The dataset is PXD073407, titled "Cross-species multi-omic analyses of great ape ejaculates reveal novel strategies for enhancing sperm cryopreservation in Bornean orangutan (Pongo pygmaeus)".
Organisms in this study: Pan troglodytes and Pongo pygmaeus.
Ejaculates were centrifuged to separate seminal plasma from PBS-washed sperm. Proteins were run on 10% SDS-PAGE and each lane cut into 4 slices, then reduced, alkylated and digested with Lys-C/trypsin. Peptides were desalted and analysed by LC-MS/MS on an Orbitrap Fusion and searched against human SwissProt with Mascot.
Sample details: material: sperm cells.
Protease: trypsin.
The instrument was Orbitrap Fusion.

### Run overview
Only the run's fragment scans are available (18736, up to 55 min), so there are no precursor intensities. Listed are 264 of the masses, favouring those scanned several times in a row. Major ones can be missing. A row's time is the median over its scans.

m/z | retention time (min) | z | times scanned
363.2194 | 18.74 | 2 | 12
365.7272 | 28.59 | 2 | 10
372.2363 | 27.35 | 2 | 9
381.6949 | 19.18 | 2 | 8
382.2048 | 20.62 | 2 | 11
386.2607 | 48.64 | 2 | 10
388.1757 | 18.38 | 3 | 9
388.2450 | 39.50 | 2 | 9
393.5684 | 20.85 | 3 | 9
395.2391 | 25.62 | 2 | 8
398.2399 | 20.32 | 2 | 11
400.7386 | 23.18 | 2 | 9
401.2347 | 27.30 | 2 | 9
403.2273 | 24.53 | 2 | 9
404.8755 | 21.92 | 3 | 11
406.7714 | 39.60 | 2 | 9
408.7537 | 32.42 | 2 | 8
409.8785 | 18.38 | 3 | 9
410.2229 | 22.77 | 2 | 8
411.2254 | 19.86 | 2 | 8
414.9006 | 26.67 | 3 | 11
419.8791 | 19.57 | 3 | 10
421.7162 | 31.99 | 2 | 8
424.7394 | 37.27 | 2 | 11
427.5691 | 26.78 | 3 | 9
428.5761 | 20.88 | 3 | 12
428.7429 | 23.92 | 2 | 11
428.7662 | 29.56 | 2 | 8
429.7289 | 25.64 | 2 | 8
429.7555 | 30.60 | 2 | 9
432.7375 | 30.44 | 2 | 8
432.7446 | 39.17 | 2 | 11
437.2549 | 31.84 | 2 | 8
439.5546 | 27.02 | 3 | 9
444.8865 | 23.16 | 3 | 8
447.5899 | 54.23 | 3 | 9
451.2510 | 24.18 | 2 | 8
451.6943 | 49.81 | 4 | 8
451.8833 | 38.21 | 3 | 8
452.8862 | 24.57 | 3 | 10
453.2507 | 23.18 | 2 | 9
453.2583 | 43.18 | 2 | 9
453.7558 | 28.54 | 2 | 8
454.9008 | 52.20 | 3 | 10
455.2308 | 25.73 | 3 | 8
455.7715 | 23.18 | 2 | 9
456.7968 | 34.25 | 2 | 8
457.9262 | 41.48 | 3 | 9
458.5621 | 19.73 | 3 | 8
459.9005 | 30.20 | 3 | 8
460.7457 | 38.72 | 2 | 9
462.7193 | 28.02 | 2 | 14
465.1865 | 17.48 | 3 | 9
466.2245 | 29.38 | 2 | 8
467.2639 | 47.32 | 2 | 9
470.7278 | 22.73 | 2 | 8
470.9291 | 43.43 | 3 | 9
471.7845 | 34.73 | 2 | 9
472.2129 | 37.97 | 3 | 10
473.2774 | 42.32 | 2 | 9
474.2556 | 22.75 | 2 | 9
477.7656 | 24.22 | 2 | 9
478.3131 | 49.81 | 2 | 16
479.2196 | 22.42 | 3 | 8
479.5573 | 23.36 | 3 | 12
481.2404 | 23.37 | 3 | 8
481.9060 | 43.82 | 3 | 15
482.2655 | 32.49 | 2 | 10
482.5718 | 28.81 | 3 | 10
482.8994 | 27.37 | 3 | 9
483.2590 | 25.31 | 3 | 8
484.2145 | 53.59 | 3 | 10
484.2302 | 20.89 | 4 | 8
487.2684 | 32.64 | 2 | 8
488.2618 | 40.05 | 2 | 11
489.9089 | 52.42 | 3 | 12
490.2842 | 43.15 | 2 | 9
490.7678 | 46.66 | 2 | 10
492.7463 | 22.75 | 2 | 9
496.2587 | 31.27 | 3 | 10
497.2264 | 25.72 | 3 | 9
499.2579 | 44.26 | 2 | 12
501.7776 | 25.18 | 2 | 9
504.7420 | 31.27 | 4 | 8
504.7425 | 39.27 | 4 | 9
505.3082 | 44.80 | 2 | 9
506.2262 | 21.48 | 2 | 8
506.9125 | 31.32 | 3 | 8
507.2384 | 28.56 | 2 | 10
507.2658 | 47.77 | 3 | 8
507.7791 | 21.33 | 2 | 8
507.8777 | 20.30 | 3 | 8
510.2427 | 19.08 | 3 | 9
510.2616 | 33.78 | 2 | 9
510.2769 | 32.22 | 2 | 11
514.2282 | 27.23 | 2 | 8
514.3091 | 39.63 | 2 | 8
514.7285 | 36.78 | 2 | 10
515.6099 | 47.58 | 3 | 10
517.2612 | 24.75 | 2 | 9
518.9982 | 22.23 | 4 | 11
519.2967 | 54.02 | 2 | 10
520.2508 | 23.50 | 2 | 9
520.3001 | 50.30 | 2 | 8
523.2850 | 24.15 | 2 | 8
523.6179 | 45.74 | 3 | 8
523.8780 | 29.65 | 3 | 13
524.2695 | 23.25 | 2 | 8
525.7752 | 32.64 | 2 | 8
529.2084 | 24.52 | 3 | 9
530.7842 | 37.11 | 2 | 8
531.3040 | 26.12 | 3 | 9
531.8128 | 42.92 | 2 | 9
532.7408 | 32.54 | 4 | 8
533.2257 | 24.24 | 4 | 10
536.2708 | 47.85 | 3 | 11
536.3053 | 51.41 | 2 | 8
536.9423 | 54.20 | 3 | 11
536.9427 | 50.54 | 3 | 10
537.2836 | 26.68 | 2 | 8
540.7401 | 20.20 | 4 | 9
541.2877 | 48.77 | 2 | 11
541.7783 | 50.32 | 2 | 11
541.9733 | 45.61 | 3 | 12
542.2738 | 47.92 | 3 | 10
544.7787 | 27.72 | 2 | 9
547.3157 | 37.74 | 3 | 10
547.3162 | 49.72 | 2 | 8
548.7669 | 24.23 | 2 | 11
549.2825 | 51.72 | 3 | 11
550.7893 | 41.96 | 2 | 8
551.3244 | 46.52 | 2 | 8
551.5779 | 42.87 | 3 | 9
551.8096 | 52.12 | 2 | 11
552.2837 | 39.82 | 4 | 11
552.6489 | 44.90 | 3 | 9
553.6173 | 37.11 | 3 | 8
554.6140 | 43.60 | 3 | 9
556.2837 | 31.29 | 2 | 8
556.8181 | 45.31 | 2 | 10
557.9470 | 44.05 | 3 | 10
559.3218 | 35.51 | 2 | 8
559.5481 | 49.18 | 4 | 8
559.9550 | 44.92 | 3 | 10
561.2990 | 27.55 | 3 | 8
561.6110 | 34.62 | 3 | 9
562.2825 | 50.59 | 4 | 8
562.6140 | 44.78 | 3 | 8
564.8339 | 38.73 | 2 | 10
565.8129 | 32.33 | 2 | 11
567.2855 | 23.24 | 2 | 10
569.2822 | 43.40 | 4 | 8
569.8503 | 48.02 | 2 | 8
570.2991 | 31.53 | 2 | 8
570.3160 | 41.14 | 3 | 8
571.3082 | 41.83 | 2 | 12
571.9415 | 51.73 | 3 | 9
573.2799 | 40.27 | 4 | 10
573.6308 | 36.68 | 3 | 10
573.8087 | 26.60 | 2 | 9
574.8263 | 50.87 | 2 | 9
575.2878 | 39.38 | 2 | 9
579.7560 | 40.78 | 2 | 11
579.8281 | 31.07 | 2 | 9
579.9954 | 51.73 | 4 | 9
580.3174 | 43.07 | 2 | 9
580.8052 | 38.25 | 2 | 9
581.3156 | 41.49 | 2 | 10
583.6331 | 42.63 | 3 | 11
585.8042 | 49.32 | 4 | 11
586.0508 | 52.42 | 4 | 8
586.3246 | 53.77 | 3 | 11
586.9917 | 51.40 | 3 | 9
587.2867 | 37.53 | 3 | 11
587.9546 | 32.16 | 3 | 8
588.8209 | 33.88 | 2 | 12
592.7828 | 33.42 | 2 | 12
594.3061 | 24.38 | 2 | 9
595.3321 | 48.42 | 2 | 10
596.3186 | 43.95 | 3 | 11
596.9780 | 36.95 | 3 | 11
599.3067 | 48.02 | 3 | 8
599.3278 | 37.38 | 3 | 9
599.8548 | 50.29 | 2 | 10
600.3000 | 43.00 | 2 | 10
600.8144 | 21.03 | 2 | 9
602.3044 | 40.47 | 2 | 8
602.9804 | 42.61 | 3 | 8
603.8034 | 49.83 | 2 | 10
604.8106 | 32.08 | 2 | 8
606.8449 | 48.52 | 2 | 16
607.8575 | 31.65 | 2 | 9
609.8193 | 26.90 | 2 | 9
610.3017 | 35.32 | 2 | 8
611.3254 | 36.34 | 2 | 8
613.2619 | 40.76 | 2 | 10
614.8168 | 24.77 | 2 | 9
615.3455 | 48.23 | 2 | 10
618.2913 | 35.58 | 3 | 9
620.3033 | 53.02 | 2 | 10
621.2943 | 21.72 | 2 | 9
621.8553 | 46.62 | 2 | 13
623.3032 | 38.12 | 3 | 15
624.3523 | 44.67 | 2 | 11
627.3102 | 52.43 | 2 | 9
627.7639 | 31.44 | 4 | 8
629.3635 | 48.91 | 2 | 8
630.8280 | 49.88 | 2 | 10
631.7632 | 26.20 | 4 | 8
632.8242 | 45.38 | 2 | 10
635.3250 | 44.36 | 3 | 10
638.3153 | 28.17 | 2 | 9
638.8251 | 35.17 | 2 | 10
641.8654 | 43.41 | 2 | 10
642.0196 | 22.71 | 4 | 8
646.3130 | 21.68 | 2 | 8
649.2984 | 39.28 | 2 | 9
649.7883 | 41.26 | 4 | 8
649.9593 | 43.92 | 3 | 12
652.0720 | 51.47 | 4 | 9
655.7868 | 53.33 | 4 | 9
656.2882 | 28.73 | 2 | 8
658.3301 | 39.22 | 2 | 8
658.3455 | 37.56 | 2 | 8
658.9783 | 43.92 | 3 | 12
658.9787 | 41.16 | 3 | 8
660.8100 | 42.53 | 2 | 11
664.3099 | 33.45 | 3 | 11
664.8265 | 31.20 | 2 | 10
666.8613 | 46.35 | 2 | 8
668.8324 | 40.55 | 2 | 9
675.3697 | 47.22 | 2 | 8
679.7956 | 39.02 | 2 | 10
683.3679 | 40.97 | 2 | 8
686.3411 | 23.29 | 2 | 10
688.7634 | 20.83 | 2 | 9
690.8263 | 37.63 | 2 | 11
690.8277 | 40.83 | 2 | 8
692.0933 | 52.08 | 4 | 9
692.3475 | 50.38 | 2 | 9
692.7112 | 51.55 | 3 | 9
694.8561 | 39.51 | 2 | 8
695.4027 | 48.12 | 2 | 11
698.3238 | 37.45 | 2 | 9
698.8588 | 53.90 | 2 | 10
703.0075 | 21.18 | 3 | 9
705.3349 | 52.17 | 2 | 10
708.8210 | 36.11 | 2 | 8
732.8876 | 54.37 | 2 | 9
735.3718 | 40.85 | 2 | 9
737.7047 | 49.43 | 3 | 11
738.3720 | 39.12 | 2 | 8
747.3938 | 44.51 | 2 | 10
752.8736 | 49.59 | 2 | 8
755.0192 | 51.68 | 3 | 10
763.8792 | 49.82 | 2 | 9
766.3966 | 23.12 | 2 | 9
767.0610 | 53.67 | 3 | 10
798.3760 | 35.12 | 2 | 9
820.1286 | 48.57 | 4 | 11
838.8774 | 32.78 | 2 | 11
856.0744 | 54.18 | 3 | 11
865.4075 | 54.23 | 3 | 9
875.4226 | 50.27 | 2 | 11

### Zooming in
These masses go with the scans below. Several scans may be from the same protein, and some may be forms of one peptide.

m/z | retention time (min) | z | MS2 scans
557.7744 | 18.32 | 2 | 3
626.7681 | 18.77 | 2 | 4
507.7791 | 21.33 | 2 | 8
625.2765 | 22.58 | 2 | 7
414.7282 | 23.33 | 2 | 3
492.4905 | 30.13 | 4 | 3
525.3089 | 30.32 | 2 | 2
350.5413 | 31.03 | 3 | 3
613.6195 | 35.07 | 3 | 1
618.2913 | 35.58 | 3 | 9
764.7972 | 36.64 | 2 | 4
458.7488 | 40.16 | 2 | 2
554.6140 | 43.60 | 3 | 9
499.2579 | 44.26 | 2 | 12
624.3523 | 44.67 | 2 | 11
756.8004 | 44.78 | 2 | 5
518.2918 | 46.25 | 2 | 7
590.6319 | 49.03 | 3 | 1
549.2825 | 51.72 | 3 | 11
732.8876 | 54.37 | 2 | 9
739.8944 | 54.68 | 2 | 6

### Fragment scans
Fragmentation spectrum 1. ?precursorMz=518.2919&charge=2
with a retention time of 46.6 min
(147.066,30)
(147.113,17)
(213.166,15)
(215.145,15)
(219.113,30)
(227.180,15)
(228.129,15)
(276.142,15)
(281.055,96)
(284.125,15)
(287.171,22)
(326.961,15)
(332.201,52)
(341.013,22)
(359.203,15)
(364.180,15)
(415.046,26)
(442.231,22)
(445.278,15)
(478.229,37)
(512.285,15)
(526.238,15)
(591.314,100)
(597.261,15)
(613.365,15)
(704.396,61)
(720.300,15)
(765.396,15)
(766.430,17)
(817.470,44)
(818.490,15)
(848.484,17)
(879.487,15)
Best candidate: AFLLLSSER
Confidence: 98%
Lower-ranked matches: none
Source protein: Protein-glutamine gamma-glutamyltransferase 4 (TGM4, Q3I1X4, Pongo pygmaeus)
Annotation: y5 591.314 | y6 704.396 | b3 332.201 | y7 817.470 | y4 478.229 | b2 219.113 | b4 445.278

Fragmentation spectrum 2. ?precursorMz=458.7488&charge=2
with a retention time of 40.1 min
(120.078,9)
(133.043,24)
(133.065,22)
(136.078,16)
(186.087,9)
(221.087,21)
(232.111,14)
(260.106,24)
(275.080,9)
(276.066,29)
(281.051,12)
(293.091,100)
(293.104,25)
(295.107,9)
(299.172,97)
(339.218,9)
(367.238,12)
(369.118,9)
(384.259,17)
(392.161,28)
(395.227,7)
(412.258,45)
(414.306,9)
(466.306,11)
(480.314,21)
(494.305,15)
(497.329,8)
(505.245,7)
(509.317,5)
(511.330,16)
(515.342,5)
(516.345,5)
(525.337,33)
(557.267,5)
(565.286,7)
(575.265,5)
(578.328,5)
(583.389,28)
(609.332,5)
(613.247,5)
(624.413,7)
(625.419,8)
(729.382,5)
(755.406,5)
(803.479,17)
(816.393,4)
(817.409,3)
Best candidate: IGQLLVC(cam)N
Confidence: 95%
Lower-ranked matches: none
Source protein: Protein-glutamine gamma-glutamyltransferase 4 (TGM4, Q3I1X4, Pongo pygmaeus)
Annotation: y2 293.091 | b3 299.172 | b4 412.258 | b5 525.337 | y2-NH3 276.066 | y3 392.161 | C(cam) immonium 133.043 | internal VC(cam) 260.106 | a4 384.259 | internal VC(cam)-CO 232.111 | internal GQ 186.087 | y2-H2O 275.080 | y4 505.245 | b6 624.413 | b4-NH3 395.227

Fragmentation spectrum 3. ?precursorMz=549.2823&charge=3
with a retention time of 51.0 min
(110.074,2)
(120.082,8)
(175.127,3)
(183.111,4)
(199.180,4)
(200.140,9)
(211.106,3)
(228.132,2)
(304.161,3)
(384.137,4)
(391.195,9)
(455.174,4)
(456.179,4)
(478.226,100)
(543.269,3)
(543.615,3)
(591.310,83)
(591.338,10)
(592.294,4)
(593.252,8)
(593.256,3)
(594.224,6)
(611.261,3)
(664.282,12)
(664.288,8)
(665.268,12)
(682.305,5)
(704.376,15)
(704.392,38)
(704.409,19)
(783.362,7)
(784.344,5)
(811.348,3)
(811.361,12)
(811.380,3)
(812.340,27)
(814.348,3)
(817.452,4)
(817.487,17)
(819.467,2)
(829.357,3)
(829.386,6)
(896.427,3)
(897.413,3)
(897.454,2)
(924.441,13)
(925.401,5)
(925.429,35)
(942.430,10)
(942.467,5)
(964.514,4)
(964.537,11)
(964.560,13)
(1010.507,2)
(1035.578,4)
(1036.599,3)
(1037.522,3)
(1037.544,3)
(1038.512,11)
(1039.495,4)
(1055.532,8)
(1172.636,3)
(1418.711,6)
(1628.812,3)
Against scan 1, the neutral mass is about 610.26 Da heavier. Shared peaks include scan 1's y4, y5, y6 and y7. Shifted by that mass: that scan's b2 to 829.357 (b7 here), b3 to 942.467 (b8 here), b4 to 1055.532 (b9 here).
Best candidate: QVMDHAFLLLSSER
Confidence: 99%
Lower-ranked matches: none
Source protein: Protein-glutamine gamma-glutamyltransferase 4 (TGM4, Q3I1X4, Pongo pygmaeus)
Annotation: y4 478.226 | y5 591.310 | y6 704.392 | b8-NH3 925.429 | b7-NH3 812.340 | y7 817.487 | b8-H2O 924.441 | b7-H2O 811.361 | b6-NH3 665.268 | y8 964.537 | b9-NH3 1038.512 | a2 200.140 | y3 391.195 | b9 1055.532 | b6-H2O 664.288 | F immonium 120.082 | b5-H2O 593.252 | y12 1418.711 | b5-NH3 594.224 | b8 942.467 | b6 682.305 | internal MDH 384.137 | y9 1035.578 | internal MDHA 455.174 | b9-H2O 1037.522 | b7 829.357 | b2-NH3 211.106 | b5 611.261 | precursor-NH3^3+ 543.615 | y10 1172.636 | y2 304.161 | H immonium 110.074 | b2 228.132

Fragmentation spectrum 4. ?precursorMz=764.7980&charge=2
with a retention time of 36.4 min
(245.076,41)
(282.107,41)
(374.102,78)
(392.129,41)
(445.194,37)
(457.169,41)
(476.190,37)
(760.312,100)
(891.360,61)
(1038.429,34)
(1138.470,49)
Best candidate: EDM(ox)VFMPDEDER
Confidence: 90%
Lower-ranked matches: none
Source protein: Protein-glutamine gamma-glutamyltransferase 4 (TGM4, Q3I1X4, Pongo pygmaeus)
Annotation: y6 760.312 | b3-H2O 374.102 | y7 891.360 | b2 245.076 | y8 1038.429

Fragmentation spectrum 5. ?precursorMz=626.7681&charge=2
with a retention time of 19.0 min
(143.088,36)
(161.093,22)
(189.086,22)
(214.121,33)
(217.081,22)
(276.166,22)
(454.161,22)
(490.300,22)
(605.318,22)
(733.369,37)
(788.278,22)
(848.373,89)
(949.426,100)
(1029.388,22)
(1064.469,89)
Best candidate: STDTDEDNVTR
Confidence: 90%
Lower-ranked matches: none
Source protein: Calcium-binding tyrosine phosphorylation-regulated protein (CABYR, A0A6D2Y3N8, Pan troglodytes)
Annotation: y8 949.426 | y7 848.373 | y2 276.166 | a2 161.093 | b2 189.086 | internal TD 217.081

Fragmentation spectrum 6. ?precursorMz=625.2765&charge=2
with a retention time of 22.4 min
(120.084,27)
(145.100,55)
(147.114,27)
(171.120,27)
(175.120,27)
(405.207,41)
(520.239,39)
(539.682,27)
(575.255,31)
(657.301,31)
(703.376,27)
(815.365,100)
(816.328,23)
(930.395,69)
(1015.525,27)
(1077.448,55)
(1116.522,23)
Best candidate: TAFDSAHDTER
Confidence: 99%
Lower-ranked matches: none
Source protein: Protein-glutamine gamma-glutamyltransferase 4 (TGM4, Q3I1X4, Pongo pygmaeus)
Annotation: y7 815.365 | y8 930.395 | y9 1077.448 | a2 145.100 | y3 405.207 | y4 520.239 | b6-H2O 575.255 | y5 657.301 | y1 175.120

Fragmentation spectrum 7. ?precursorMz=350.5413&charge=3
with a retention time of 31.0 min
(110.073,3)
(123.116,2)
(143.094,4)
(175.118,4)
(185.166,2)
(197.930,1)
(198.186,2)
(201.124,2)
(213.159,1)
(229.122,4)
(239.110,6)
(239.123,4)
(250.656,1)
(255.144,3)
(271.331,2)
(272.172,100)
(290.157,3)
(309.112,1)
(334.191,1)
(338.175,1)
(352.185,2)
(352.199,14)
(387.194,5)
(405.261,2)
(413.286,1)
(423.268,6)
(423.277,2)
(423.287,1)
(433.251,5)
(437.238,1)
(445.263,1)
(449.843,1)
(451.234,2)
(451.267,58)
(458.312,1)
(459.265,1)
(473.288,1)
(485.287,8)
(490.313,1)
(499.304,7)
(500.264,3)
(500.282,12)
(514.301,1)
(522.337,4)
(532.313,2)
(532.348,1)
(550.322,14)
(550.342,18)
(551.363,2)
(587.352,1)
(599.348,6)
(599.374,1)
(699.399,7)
Best candidate: HTLVVLDPR
Confidence: 99%
Lower-ranked matches: none
Source protein: Protein-glutamine gamma-glutamyltransferase 4 (TGM4, Q3I1X4, Pongo pygmaeus)
Annotation: y2 272.172 | b4 451.267 | b5 550.342 | b3 352.199 | y4 500.282 | b2 239.110 | y5 599.348 | a4 423.268 | y3 387.194 | b4-H2O 433.251 | a5 522.337 | y1 175.118 | H immonium 110.073 | y2-NH3 255.144 | internal LV-CO 185.166 | internal LV 213.159 | b3-H2O 334.191

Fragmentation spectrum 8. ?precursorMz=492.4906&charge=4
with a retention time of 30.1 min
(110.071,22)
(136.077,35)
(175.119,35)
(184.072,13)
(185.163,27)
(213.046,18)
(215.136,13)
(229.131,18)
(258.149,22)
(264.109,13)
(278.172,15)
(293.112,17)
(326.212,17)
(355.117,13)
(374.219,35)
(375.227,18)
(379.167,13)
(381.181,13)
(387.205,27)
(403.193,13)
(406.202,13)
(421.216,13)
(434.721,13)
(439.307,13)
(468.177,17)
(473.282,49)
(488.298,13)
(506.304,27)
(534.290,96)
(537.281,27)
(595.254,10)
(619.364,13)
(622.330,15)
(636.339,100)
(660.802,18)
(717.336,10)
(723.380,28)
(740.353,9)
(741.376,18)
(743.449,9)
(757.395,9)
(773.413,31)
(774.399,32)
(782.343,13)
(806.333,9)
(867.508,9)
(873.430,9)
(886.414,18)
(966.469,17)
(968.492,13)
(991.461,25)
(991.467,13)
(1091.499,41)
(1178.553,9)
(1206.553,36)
Best candidate: KEYILNDTGC(cam)HYVGAAR
Confidence: 99%
Lower-ranked matches: none
Source protein: Protein-glutamine gamma-glutamyltransferase 4 (TGM4, Q3I1X4, Pongo pygmaeus)
Annotation: y6 636.339 | b4 534.290 | y5 473.282 | y10 1091.499 | y11 1206.553 | y4 374.219 | y1 175.119 | Y immonium 136.077 | y7 773.413 | y7^2+ 387.205 | H immonium 110.071 | b2 258.149 | y2-NH3 229.131 | y12^2+ 660.802 | b3 421.216 | b3-H2O 403.193 | internal GC(cam)H 355.117 | internal EYI 406.202 | y11-NH3^2+ 595.254 | y13^2+ 717.336

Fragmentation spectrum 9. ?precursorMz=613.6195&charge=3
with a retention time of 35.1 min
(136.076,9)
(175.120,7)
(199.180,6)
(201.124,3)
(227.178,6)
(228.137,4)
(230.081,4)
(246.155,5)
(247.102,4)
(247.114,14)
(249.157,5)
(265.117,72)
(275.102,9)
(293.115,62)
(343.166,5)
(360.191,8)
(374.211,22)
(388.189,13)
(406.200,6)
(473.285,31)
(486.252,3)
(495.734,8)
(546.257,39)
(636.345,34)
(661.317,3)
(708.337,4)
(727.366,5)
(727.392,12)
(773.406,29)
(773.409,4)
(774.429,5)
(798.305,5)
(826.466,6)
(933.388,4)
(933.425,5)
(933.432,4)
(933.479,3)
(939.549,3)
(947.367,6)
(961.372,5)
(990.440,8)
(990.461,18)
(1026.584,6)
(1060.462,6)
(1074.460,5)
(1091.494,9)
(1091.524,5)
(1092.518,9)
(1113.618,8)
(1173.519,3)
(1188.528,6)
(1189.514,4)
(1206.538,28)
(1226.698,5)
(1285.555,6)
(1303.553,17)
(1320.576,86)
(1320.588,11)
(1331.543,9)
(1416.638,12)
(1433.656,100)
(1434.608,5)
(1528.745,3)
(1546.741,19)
Compared with scan 8, this peptide measures about 128.10 Da lighter. Recurring here: that scan's y1, y4, y5, y6, y7, y10 and y11. Shifted by that mass: scan 8's b3 to 293.115 (b2 here), b4 to 406.200 (b3 here).
Best candidate: EYILNDTGC(cam)HYVGAAR
Confidence: 99%
Lower-ranked matches: none
Source protein: Protein-glutamine gamma-glutamyltransferase 4 (TGM4, Q3I1X4, Pongo pygmaeus)
Annotation: y13 1433.656 | y12 1320.576 | a2 265.117 | b2 293.115 | y10^2+ 546.257 | y6 636.345 | y5 473.285 | y7 773.406 | y11 1206.538 | y4 374.211 | y14 1546.741 | y9 990.461 | y12-NH3 1303.553 | b3-H2O 388.189 | y13-NH3 1416.638 | Y immonium 136.076 | b2-H2O 275.102 | y10 1091.494 | y9^2+ 495.734 | y1 175.120 | b3 406.200 | y11-H2O 1188.528 | internal IL-CO 199.180 | internal IL 227.178 | y2 246.155 | y10-NH3 1074.460 | internal LN 228.137 | y8 933.432 | y13-H2O^2+ 708.337 | y11-NH3 1189.514 | y14-H2O 1528.745

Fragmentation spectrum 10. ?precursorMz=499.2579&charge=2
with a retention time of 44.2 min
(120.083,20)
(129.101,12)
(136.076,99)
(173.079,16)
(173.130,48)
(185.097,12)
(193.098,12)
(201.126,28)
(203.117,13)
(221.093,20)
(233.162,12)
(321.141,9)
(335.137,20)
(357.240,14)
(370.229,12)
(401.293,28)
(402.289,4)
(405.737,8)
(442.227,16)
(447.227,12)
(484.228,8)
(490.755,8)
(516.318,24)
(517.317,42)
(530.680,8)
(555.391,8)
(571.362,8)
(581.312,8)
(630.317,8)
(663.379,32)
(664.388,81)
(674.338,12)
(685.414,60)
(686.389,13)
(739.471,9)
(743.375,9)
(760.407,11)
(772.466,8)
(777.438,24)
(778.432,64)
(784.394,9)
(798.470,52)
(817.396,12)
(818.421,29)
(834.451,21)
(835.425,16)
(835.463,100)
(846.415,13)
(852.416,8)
Best candidate: YGNFDILR
Confidence: 99%
Lower-ranked matches: none
Source protein: Neprilysin (MME, K7CJF2, Pan troglodytes)
Annotation: Y immonium 136.076 | y5 663.379 | y3 401.293 | y4 516.318 | y6 777.438 | y7 834.451 | F immonium 120.083 | b2 221.093 | b3 335.137 | a2 193.098 | y6-NH3 760.407

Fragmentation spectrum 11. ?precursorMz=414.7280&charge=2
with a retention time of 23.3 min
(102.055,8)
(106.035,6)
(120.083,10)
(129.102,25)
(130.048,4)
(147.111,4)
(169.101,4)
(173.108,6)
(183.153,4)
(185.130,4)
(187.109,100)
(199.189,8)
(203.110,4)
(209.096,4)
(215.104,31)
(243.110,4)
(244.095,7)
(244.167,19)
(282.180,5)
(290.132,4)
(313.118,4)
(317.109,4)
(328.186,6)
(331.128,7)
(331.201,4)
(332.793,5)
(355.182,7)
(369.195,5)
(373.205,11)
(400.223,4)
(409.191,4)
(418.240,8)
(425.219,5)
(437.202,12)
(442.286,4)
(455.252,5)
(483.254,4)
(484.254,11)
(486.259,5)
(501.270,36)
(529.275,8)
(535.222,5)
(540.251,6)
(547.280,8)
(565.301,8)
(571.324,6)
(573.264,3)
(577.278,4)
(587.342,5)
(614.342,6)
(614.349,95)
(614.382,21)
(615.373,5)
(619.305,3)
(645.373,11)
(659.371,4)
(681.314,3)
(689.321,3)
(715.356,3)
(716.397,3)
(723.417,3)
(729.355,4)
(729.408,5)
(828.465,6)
Best candidate: DVLQEPK
Confidence: 70%
Lower-ranked matches: none
Source protein: Neprilysin (MME, K7CJF2, Pan troglodytes), if the peptide is right
Annotation: a2 187.109 | y5 614.349 | y4 501.270 | b2 215.104 | y1-H2O 129.102 | y2 244.167 | y3 373.205 | E immonium 102.055 | b3 328.186 | y4-H2O 483.254 | y1 147.111

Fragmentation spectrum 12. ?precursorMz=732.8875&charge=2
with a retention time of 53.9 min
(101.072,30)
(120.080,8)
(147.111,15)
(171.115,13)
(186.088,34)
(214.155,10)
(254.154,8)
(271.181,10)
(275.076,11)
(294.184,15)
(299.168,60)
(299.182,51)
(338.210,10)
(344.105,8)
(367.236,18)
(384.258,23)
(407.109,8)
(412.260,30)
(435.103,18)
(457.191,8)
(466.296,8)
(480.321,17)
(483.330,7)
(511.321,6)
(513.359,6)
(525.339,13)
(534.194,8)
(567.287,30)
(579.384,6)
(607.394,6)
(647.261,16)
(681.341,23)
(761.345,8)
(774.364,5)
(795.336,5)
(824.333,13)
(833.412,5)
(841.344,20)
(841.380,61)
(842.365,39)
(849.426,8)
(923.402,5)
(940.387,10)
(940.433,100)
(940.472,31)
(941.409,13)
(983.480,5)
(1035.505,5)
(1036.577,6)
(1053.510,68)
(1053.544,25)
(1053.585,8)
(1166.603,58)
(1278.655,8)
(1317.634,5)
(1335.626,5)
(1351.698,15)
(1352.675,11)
Compared with scan 2, the neutral mass is about 548.28 Da heavier. The peaks in common include scan 2's b3, b4 and b5. Moved by the same mass: that scan's y2 to 841.380 (y6 here), y3 to 940.433 (y7 here), y4 to 1053.510 (y8 here).
Best candidate: IGQLLVC(cam)NC(cam)IFK
Confidence: 99%
Lower-ranked matches: none
Source protein: Protein-glutamine gamma-glutamyltransferase 4 (TGM4, Q3I1X4, Pongo pygmaeus)
Annotation: y7 940.433 | y8 1053.510 | y6 841.380 | b3 299.168 | y9 1166.603 | internal GQ 186.088 | Q immonium 101.072 | b4 412.260 | y4 567.287 | y5 681.341 | a4 384.258 | y2 294.184 | y11 1351.698 | y1 147.111 | b2 171.115 | b5 525.339 | y6-NH3 824.333 | a3 271.181 | F immonium 120.080 | y7-NH3 923.402

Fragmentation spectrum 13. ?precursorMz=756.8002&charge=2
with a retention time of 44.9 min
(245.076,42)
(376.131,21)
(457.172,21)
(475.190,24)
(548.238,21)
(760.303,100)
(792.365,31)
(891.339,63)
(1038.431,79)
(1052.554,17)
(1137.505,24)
Compared with scan 4, the neutral mass is about 16.00 Da lighter. The peaks in common include scan 4's b2, y6 and y8.
Best candidate: EDMVFMPDEDER
Confidence: 99%
Lower-ranked matches: none
Source protein: Protein-glutamine gamma-glutamyltransferase 4 (TGM4, Q3I1X4, Pongo pygmaeus)
Annotation: y6 760.303 | y8 1038.431 | y7 891.339 | b2 245.076 | b4 475.190 | y9 1137.505 | b4-H2O 457.172 | y4 548.238

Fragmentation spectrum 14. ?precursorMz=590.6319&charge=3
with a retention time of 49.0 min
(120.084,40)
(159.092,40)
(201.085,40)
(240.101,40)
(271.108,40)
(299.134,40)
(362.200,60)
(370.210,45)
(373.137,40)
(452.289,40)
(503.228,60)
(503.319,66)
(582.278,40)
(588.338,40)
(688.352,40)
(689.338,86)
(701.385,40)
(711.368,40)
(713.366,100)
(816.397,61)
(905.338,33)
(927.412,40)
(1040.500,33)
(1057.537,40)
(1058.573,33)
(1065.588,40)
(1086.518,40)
Best candidate: WTGSAPILQQYYNTK
Confidence: 90%
Lower-ranked matches: none
Source protein: Protein-glutamine gamma-glutamyltransferase 4 (TGM4, Q3I1X4, Pongo pygmaeus)
Annotation: b7 713.366 | y6 816.397 | b5 503.228 | internal LQQ 370.210 | W immonium 159.092 | internal PILQ 452.289 | y8 1057.537

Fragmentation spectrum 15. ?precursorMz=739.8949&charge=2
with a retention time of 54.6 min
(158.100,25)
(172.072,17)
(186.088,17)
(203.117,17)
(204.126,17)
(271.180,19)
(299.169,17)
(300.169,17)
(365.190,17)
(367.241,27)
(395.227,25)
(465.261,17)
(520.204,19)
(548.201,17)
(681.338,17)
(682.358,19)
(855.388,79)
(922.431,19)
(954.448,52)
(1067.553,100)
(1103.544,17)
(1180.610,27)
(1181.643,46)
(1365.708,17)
Relative to scan 12, this peptide measures about 14.01 Da heavier. Recurring here: scan 12's b3 and y5. Shifted by that mass: that scan's y6 to 855.388, y7 to 954.448, y9 to 1180.610, y11 to 1365.708.
Best candidate: IGQLLVC(pam)NC(cam)IFK
Confidence: 90%
Lower-ranked matches: none
Source protein: Protein-glutamine gamma-glutamyltransferase 4 (TGM4, Q3I1X4, Pongo pygmaeus)
Annotation: y8 1067.553 | y6 855.388 | y7 954.448 | y9 1180.610 | b4-NH3 395.227 | a3 271.180 | internal GQ 186.088 | b3 299.169 | y5 681.338 | y11 1365.708

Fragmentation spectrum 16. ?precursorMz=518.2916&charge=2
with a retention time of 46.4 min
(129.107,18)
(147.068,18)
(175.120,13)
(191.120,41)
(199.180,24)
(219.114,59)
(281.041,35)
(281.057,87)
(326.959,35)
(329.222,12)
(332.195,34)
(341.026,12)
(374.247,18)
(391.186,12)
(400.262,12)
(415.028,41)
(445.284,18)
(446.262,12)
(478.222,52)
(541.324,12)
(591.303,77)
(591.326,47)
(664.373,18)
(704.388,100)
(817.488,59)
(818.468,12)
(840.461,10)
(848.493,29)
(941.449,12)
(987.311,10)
Same precursor as scan 1 and at about the same time. Shared peaks include scan 1's b2, b3, b4, y4, y5, y6 and y7.
Best candidate: AFLLLSSER
Confidence: 99%
Lower-ranked matches: none
Source protein: Protein-glutamine gamma-glutamyltransferase 4 (TGM4, Q3I1X4, Pongo pygmaeus)
Annotation: y6 704.388 | y5 591.303 | b2 219.114 | y7 817.488 | y4 478.222 | a2 191.120 | b3 332.195 | b4 445.284 | y1 175.120 | y3 391.186

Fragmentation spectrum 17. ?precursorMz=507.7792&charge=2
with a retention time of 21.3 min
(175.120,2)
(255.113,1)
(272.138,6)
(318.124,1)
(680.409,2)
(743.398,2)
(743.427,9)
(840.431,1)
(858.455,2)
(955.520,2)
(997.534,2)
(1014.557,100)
Best candidate: RDPVLVC(cam)R
Confidence: 99%
Lower-ranked matches: none
Source protein: Protein-glutamine gamma-glutamyltransferase 4 (TGM4, Q3I1X4, Pongo pygmaeus)
Annotation: precursor 1014.557 | y6 743.427 | b2 272.138 | y7 858.455 | b6 680.409 | y1 175.120 | b2-NH3 255.113 | y2-NH3 318.124 | b7 840.431

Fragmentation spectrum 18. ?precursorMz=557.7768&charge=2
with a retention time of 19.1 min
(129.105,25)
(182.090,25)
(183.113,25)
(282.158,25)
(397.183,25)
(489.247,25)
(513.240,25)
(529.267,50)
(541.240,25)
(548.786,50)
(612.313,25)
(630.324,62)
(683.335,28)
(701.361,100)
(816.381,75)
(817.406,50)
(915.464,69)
Best candidate: QAVDATPQER
Confidence: 99%
Lower-ranked matches: none
Source protein: Protein-glutamine gamma-glutamyltransferase 4 (TGM4, Q3I1X4, Pongo pygmaeus)
Annotation: y6 701.361 | y7 816.381 | y8 915.464 | y5 630.324 | y4 529.267 | b7 683.335 | b2-H2O 182.090 | y5-H2O 612.313

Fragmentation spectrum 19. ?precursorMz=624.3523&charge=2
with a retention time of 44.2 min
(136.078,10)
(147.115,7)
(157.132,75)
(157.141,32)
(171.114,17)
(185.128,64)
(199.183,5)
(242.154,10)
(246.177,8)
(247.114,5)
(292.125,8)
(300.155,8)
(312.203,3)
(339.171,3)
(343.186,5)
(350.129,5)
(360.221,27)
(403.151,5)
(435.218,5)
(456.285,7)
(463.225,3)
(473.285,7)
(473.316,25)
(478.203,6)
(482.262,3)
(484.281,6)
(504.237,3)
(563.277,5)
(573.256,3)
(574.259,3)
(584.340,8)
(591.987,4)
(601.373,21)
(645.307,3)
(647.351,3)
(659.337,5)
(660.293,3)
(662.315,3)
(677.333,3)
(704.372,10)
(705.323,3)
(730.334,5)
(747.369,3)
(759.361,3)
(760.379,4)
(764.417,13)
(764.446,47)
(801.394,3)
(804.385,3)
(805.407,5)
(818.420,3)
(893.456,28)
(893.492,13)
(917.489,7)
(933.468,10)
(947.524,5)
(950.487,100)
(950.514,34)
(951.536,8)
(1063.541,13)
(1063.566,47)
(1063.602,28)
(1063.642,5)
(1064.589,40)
Best candidate: AILGEYQLNVK
Confidence: 99%
Lower-ranked matches: none
Source protein: Protein-glutamine gamma-glutamyltransferase 4 (TGM4, Q3I1X4, Pongo pygmaeus)
Annotation: y8 950.487 | a2 157.132 | b2 185.128 | y9 1063.566 | y7 893.456 | y3 360.221 | y4 473.316 | y5 601.373 | internal LG 171.114 | y6 764.417 | y8-NH3 933.468 | Y immonium 136.078 | y2 246.177 | internal LGE 300.155 | y5-NH3 584.340 | y4-NH3 456.285 | y1 147.115 | b5 484.281 | b6 647.351

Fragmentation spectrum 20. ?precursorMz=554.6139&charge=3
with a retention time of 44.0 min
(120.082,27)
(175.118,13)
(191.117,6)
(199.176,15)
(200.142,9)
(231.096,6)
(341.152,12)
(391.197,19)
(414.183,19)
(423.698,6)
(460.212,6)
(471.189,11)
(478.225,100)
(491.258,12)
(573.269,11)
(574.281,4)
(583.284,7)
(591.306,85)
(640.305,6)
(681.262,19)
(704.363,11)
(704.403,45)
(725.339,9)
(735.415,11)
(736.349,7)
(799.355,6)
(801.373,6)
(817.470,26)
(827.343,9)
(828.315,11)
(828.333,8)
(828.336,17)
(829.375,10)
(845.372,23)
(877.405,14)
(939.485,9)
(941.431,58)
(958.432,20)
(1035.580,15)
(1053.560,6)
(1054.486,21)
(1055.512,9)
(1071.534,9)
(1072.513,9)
Compared with scan 3, the neutral mass is about 15.99 Da heavier. Shared peaks include that scan's y3, y4, y5, y6, y7 and y9. Moved by the same mass: scan 3's b9 to 1071.534.
Best candidate: QVM(ox)DHAFLLLSSER
Confidence: 99%
Lower-ranked matches: none
Source protein: Protein-glutamine gamma-glutamyltransferase 4 (TGM4, Q3I1X4, Pongo pygmaeus)
Annotation: y4 478.225 | y5 591.306 | b8-NH3 941.431 | y6 704.403 | F immonium 120.082 | y7 817.470 | b7 845.372 | b9-NH3 1054.486 | b8 958.432 | y3 391.197 | b6-NH3 681.262 | b7-H2O^2+ 414.183 | b7-NH3 828.336 | y9 1035.580 | y1 175.118 | b7-H2O 827.343 | a2 200.142 | b9 1071.534 | y4-H2O 460.212 | y5-NH3 574.281

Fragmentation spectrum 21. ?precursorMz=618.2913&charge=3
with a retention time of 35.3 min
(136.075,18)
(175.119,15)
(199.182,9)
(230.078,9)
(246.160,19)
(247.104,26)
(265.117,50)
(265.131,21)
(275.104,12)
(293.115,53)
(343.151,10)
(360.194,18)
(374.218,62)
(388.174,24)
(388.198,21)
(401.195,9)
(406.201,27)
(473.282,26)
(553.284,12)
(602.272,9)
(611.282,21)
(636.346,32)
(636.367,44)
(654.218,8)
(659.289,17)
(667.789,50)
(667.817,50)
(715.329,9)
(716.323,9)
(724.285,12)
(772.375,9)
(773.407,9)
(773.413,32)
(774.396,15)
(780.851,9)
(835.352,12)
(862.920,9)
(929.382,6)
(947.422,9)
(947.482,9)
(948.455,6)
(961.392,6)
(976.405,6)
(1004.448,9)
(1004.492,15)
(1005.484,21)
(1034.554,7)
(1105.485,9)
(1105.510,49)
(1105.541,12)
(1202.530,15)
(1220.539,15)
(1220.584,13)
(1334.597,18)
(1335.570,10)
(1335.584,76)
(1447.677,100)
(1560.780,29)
Compared with scan 9, this peptide measures about 14.02 Da heavier. Shared peaks include scan 9's b2, b3, y1, y2, y4, y5, y6 and y7. Moved by the same mass: that scan's y9 to 1004.492, y10 to 1105.510, y11 to 1220.539, y12 to 1334.597, y13 to 1447.677.
Best candidate: EYILNDTGC(pam)HYVGAAR
Confidence: 75%
Lower-ranked matches: none
Source protein: Protein-glutamine gamma-glutamyltransferase 4 (TGM4, Q3I1X4, Pongo pygmaeus), if the peptide is right
Annotation: y13 1447.677 | y4 374.218 | b2 293.115 | a2 265.117 | y12^2+ 667.789 | y10 1105.510 | y6 636.346 | y14 1560.780 | b3 406.201 | y5 473.282 | y2 246.160 | y12 1334.597 | Y immonium 136.075 | y12-NH3^2+ 659.289 | y11-H2O 1202.530 | y11 1220.539 | y9 1004.492 | y1 175.119 | b2-H2O 275.104 | y7 773.407 | internal ND 230.078 | y11-NH3^2+ 602.272 | y13-H2O^2+ 715.329 | y14-NH3^2+ 772.375

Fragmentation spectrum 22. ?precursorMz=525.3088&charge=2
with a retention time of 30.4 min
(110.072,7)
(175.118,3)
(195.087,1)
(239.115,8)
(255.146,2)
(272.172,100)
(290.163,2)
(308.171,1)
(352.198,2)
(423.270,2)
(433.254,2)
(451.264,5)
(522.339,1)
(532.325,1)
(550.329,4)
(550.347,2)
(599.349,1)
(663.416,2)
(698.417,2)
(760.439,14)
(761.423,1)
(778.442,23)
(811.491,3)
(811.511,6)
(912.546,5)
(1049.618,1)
The same neutral mass as scan 7, at another charge. Shared peaks include scan 7's b2, b3, b4, b5, y1, y2 and y5.
Best candidate: HTLVVLDPR
Confidence: 99%
Lower-ranked matches: none
Source protein: Protein-glutamine gamma-glutamyltransferase 4 (TGM4, Q3I1X4, Pongo pygmaeus)
Annotation: y2 272.172 | b7 778.442 | b7-H2O 760.439 | b2 239.115 | H immonium 110.072 | b4 451.264 | y8 912.546 | b5 550.329 | y1 175.118 | b3 352.198 | y6 698.417 | a4 423.270 | b4-H2O 433.254 | b6 663.416 | y2-NH3 255.146 | b5-H2O 532.325 | a5 522.339 | y5 599.349

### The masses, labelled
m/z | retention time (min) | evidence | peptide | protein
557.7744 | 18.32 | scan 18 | QAVDATPQER | TGM4
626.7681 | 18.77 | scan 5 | STDTDEDNVTR | CABYR
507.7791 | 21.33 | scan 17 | RDPVLVC(cam)R | TGM4
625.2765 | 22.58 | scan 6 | TAFDSAHDTER | TGM4
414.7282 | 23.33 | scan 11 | DVLQEPK (uncertain) | MME, if the peptide is right
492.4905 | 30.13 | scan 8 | KEYILNDTGC(cam)HYVGAAR | TGM4
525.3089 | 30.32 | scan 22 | HTLVVLDPR | TGM4
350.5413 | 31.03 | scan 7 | HTLVVLDPR | TGM4
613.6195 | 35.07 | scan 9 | EYILNDTGC(cam)HYVGAAR | TGM4
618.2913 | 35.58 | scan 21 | EYILNDTGC(pam)HYVGAAR (uncertain) | TGM4, if the peptide is right
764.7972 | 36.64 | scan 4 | EDM(ox)VFMPDEDER | TGM4
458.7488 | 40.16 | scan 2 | IGQLLVC(cam)N | TGM4
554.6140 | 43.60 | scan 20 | QVM(ox)DHAFLLLSSER | TGM4
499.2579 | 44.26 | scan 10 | YGNFDILR | MME
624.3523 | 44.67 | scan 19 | AILGEYQLNVK | TGM4
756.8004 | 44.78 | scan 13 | EDMVFMPDEDER | TGM4
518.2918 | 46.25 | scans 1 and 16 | AFLLLSSER | TGM4
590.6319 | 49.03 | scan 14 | WTGSAPILQQYYNTK | TGM4
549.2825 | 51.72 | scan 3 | QVMDHAFLLLSSER | TGM4
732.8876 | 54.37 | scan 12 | IGQLLVC(cam)NC(cam)IFK | TGM4
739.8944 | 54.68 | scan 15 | IGQLLVC(pam)NC(cam)IFK | TGM4

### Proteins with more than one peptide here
- Scans 1, 2, 3, 4, 6, 7, 8, 9, 12, 13, 14, 15, 16, 17, 18, 19, 20 and 22: 13 peptides of Protein-glutamine gamma-glutamyltransferase 4 (TGM4, Q3I1X4, Pongo pygmaeus). These scans cover residues 73-81, 111-121, 144-172, 207-214, 246-260, 290-300, 347-356, 449-462 and 599-610 of its 684 residues. Scan 21 may belong here too.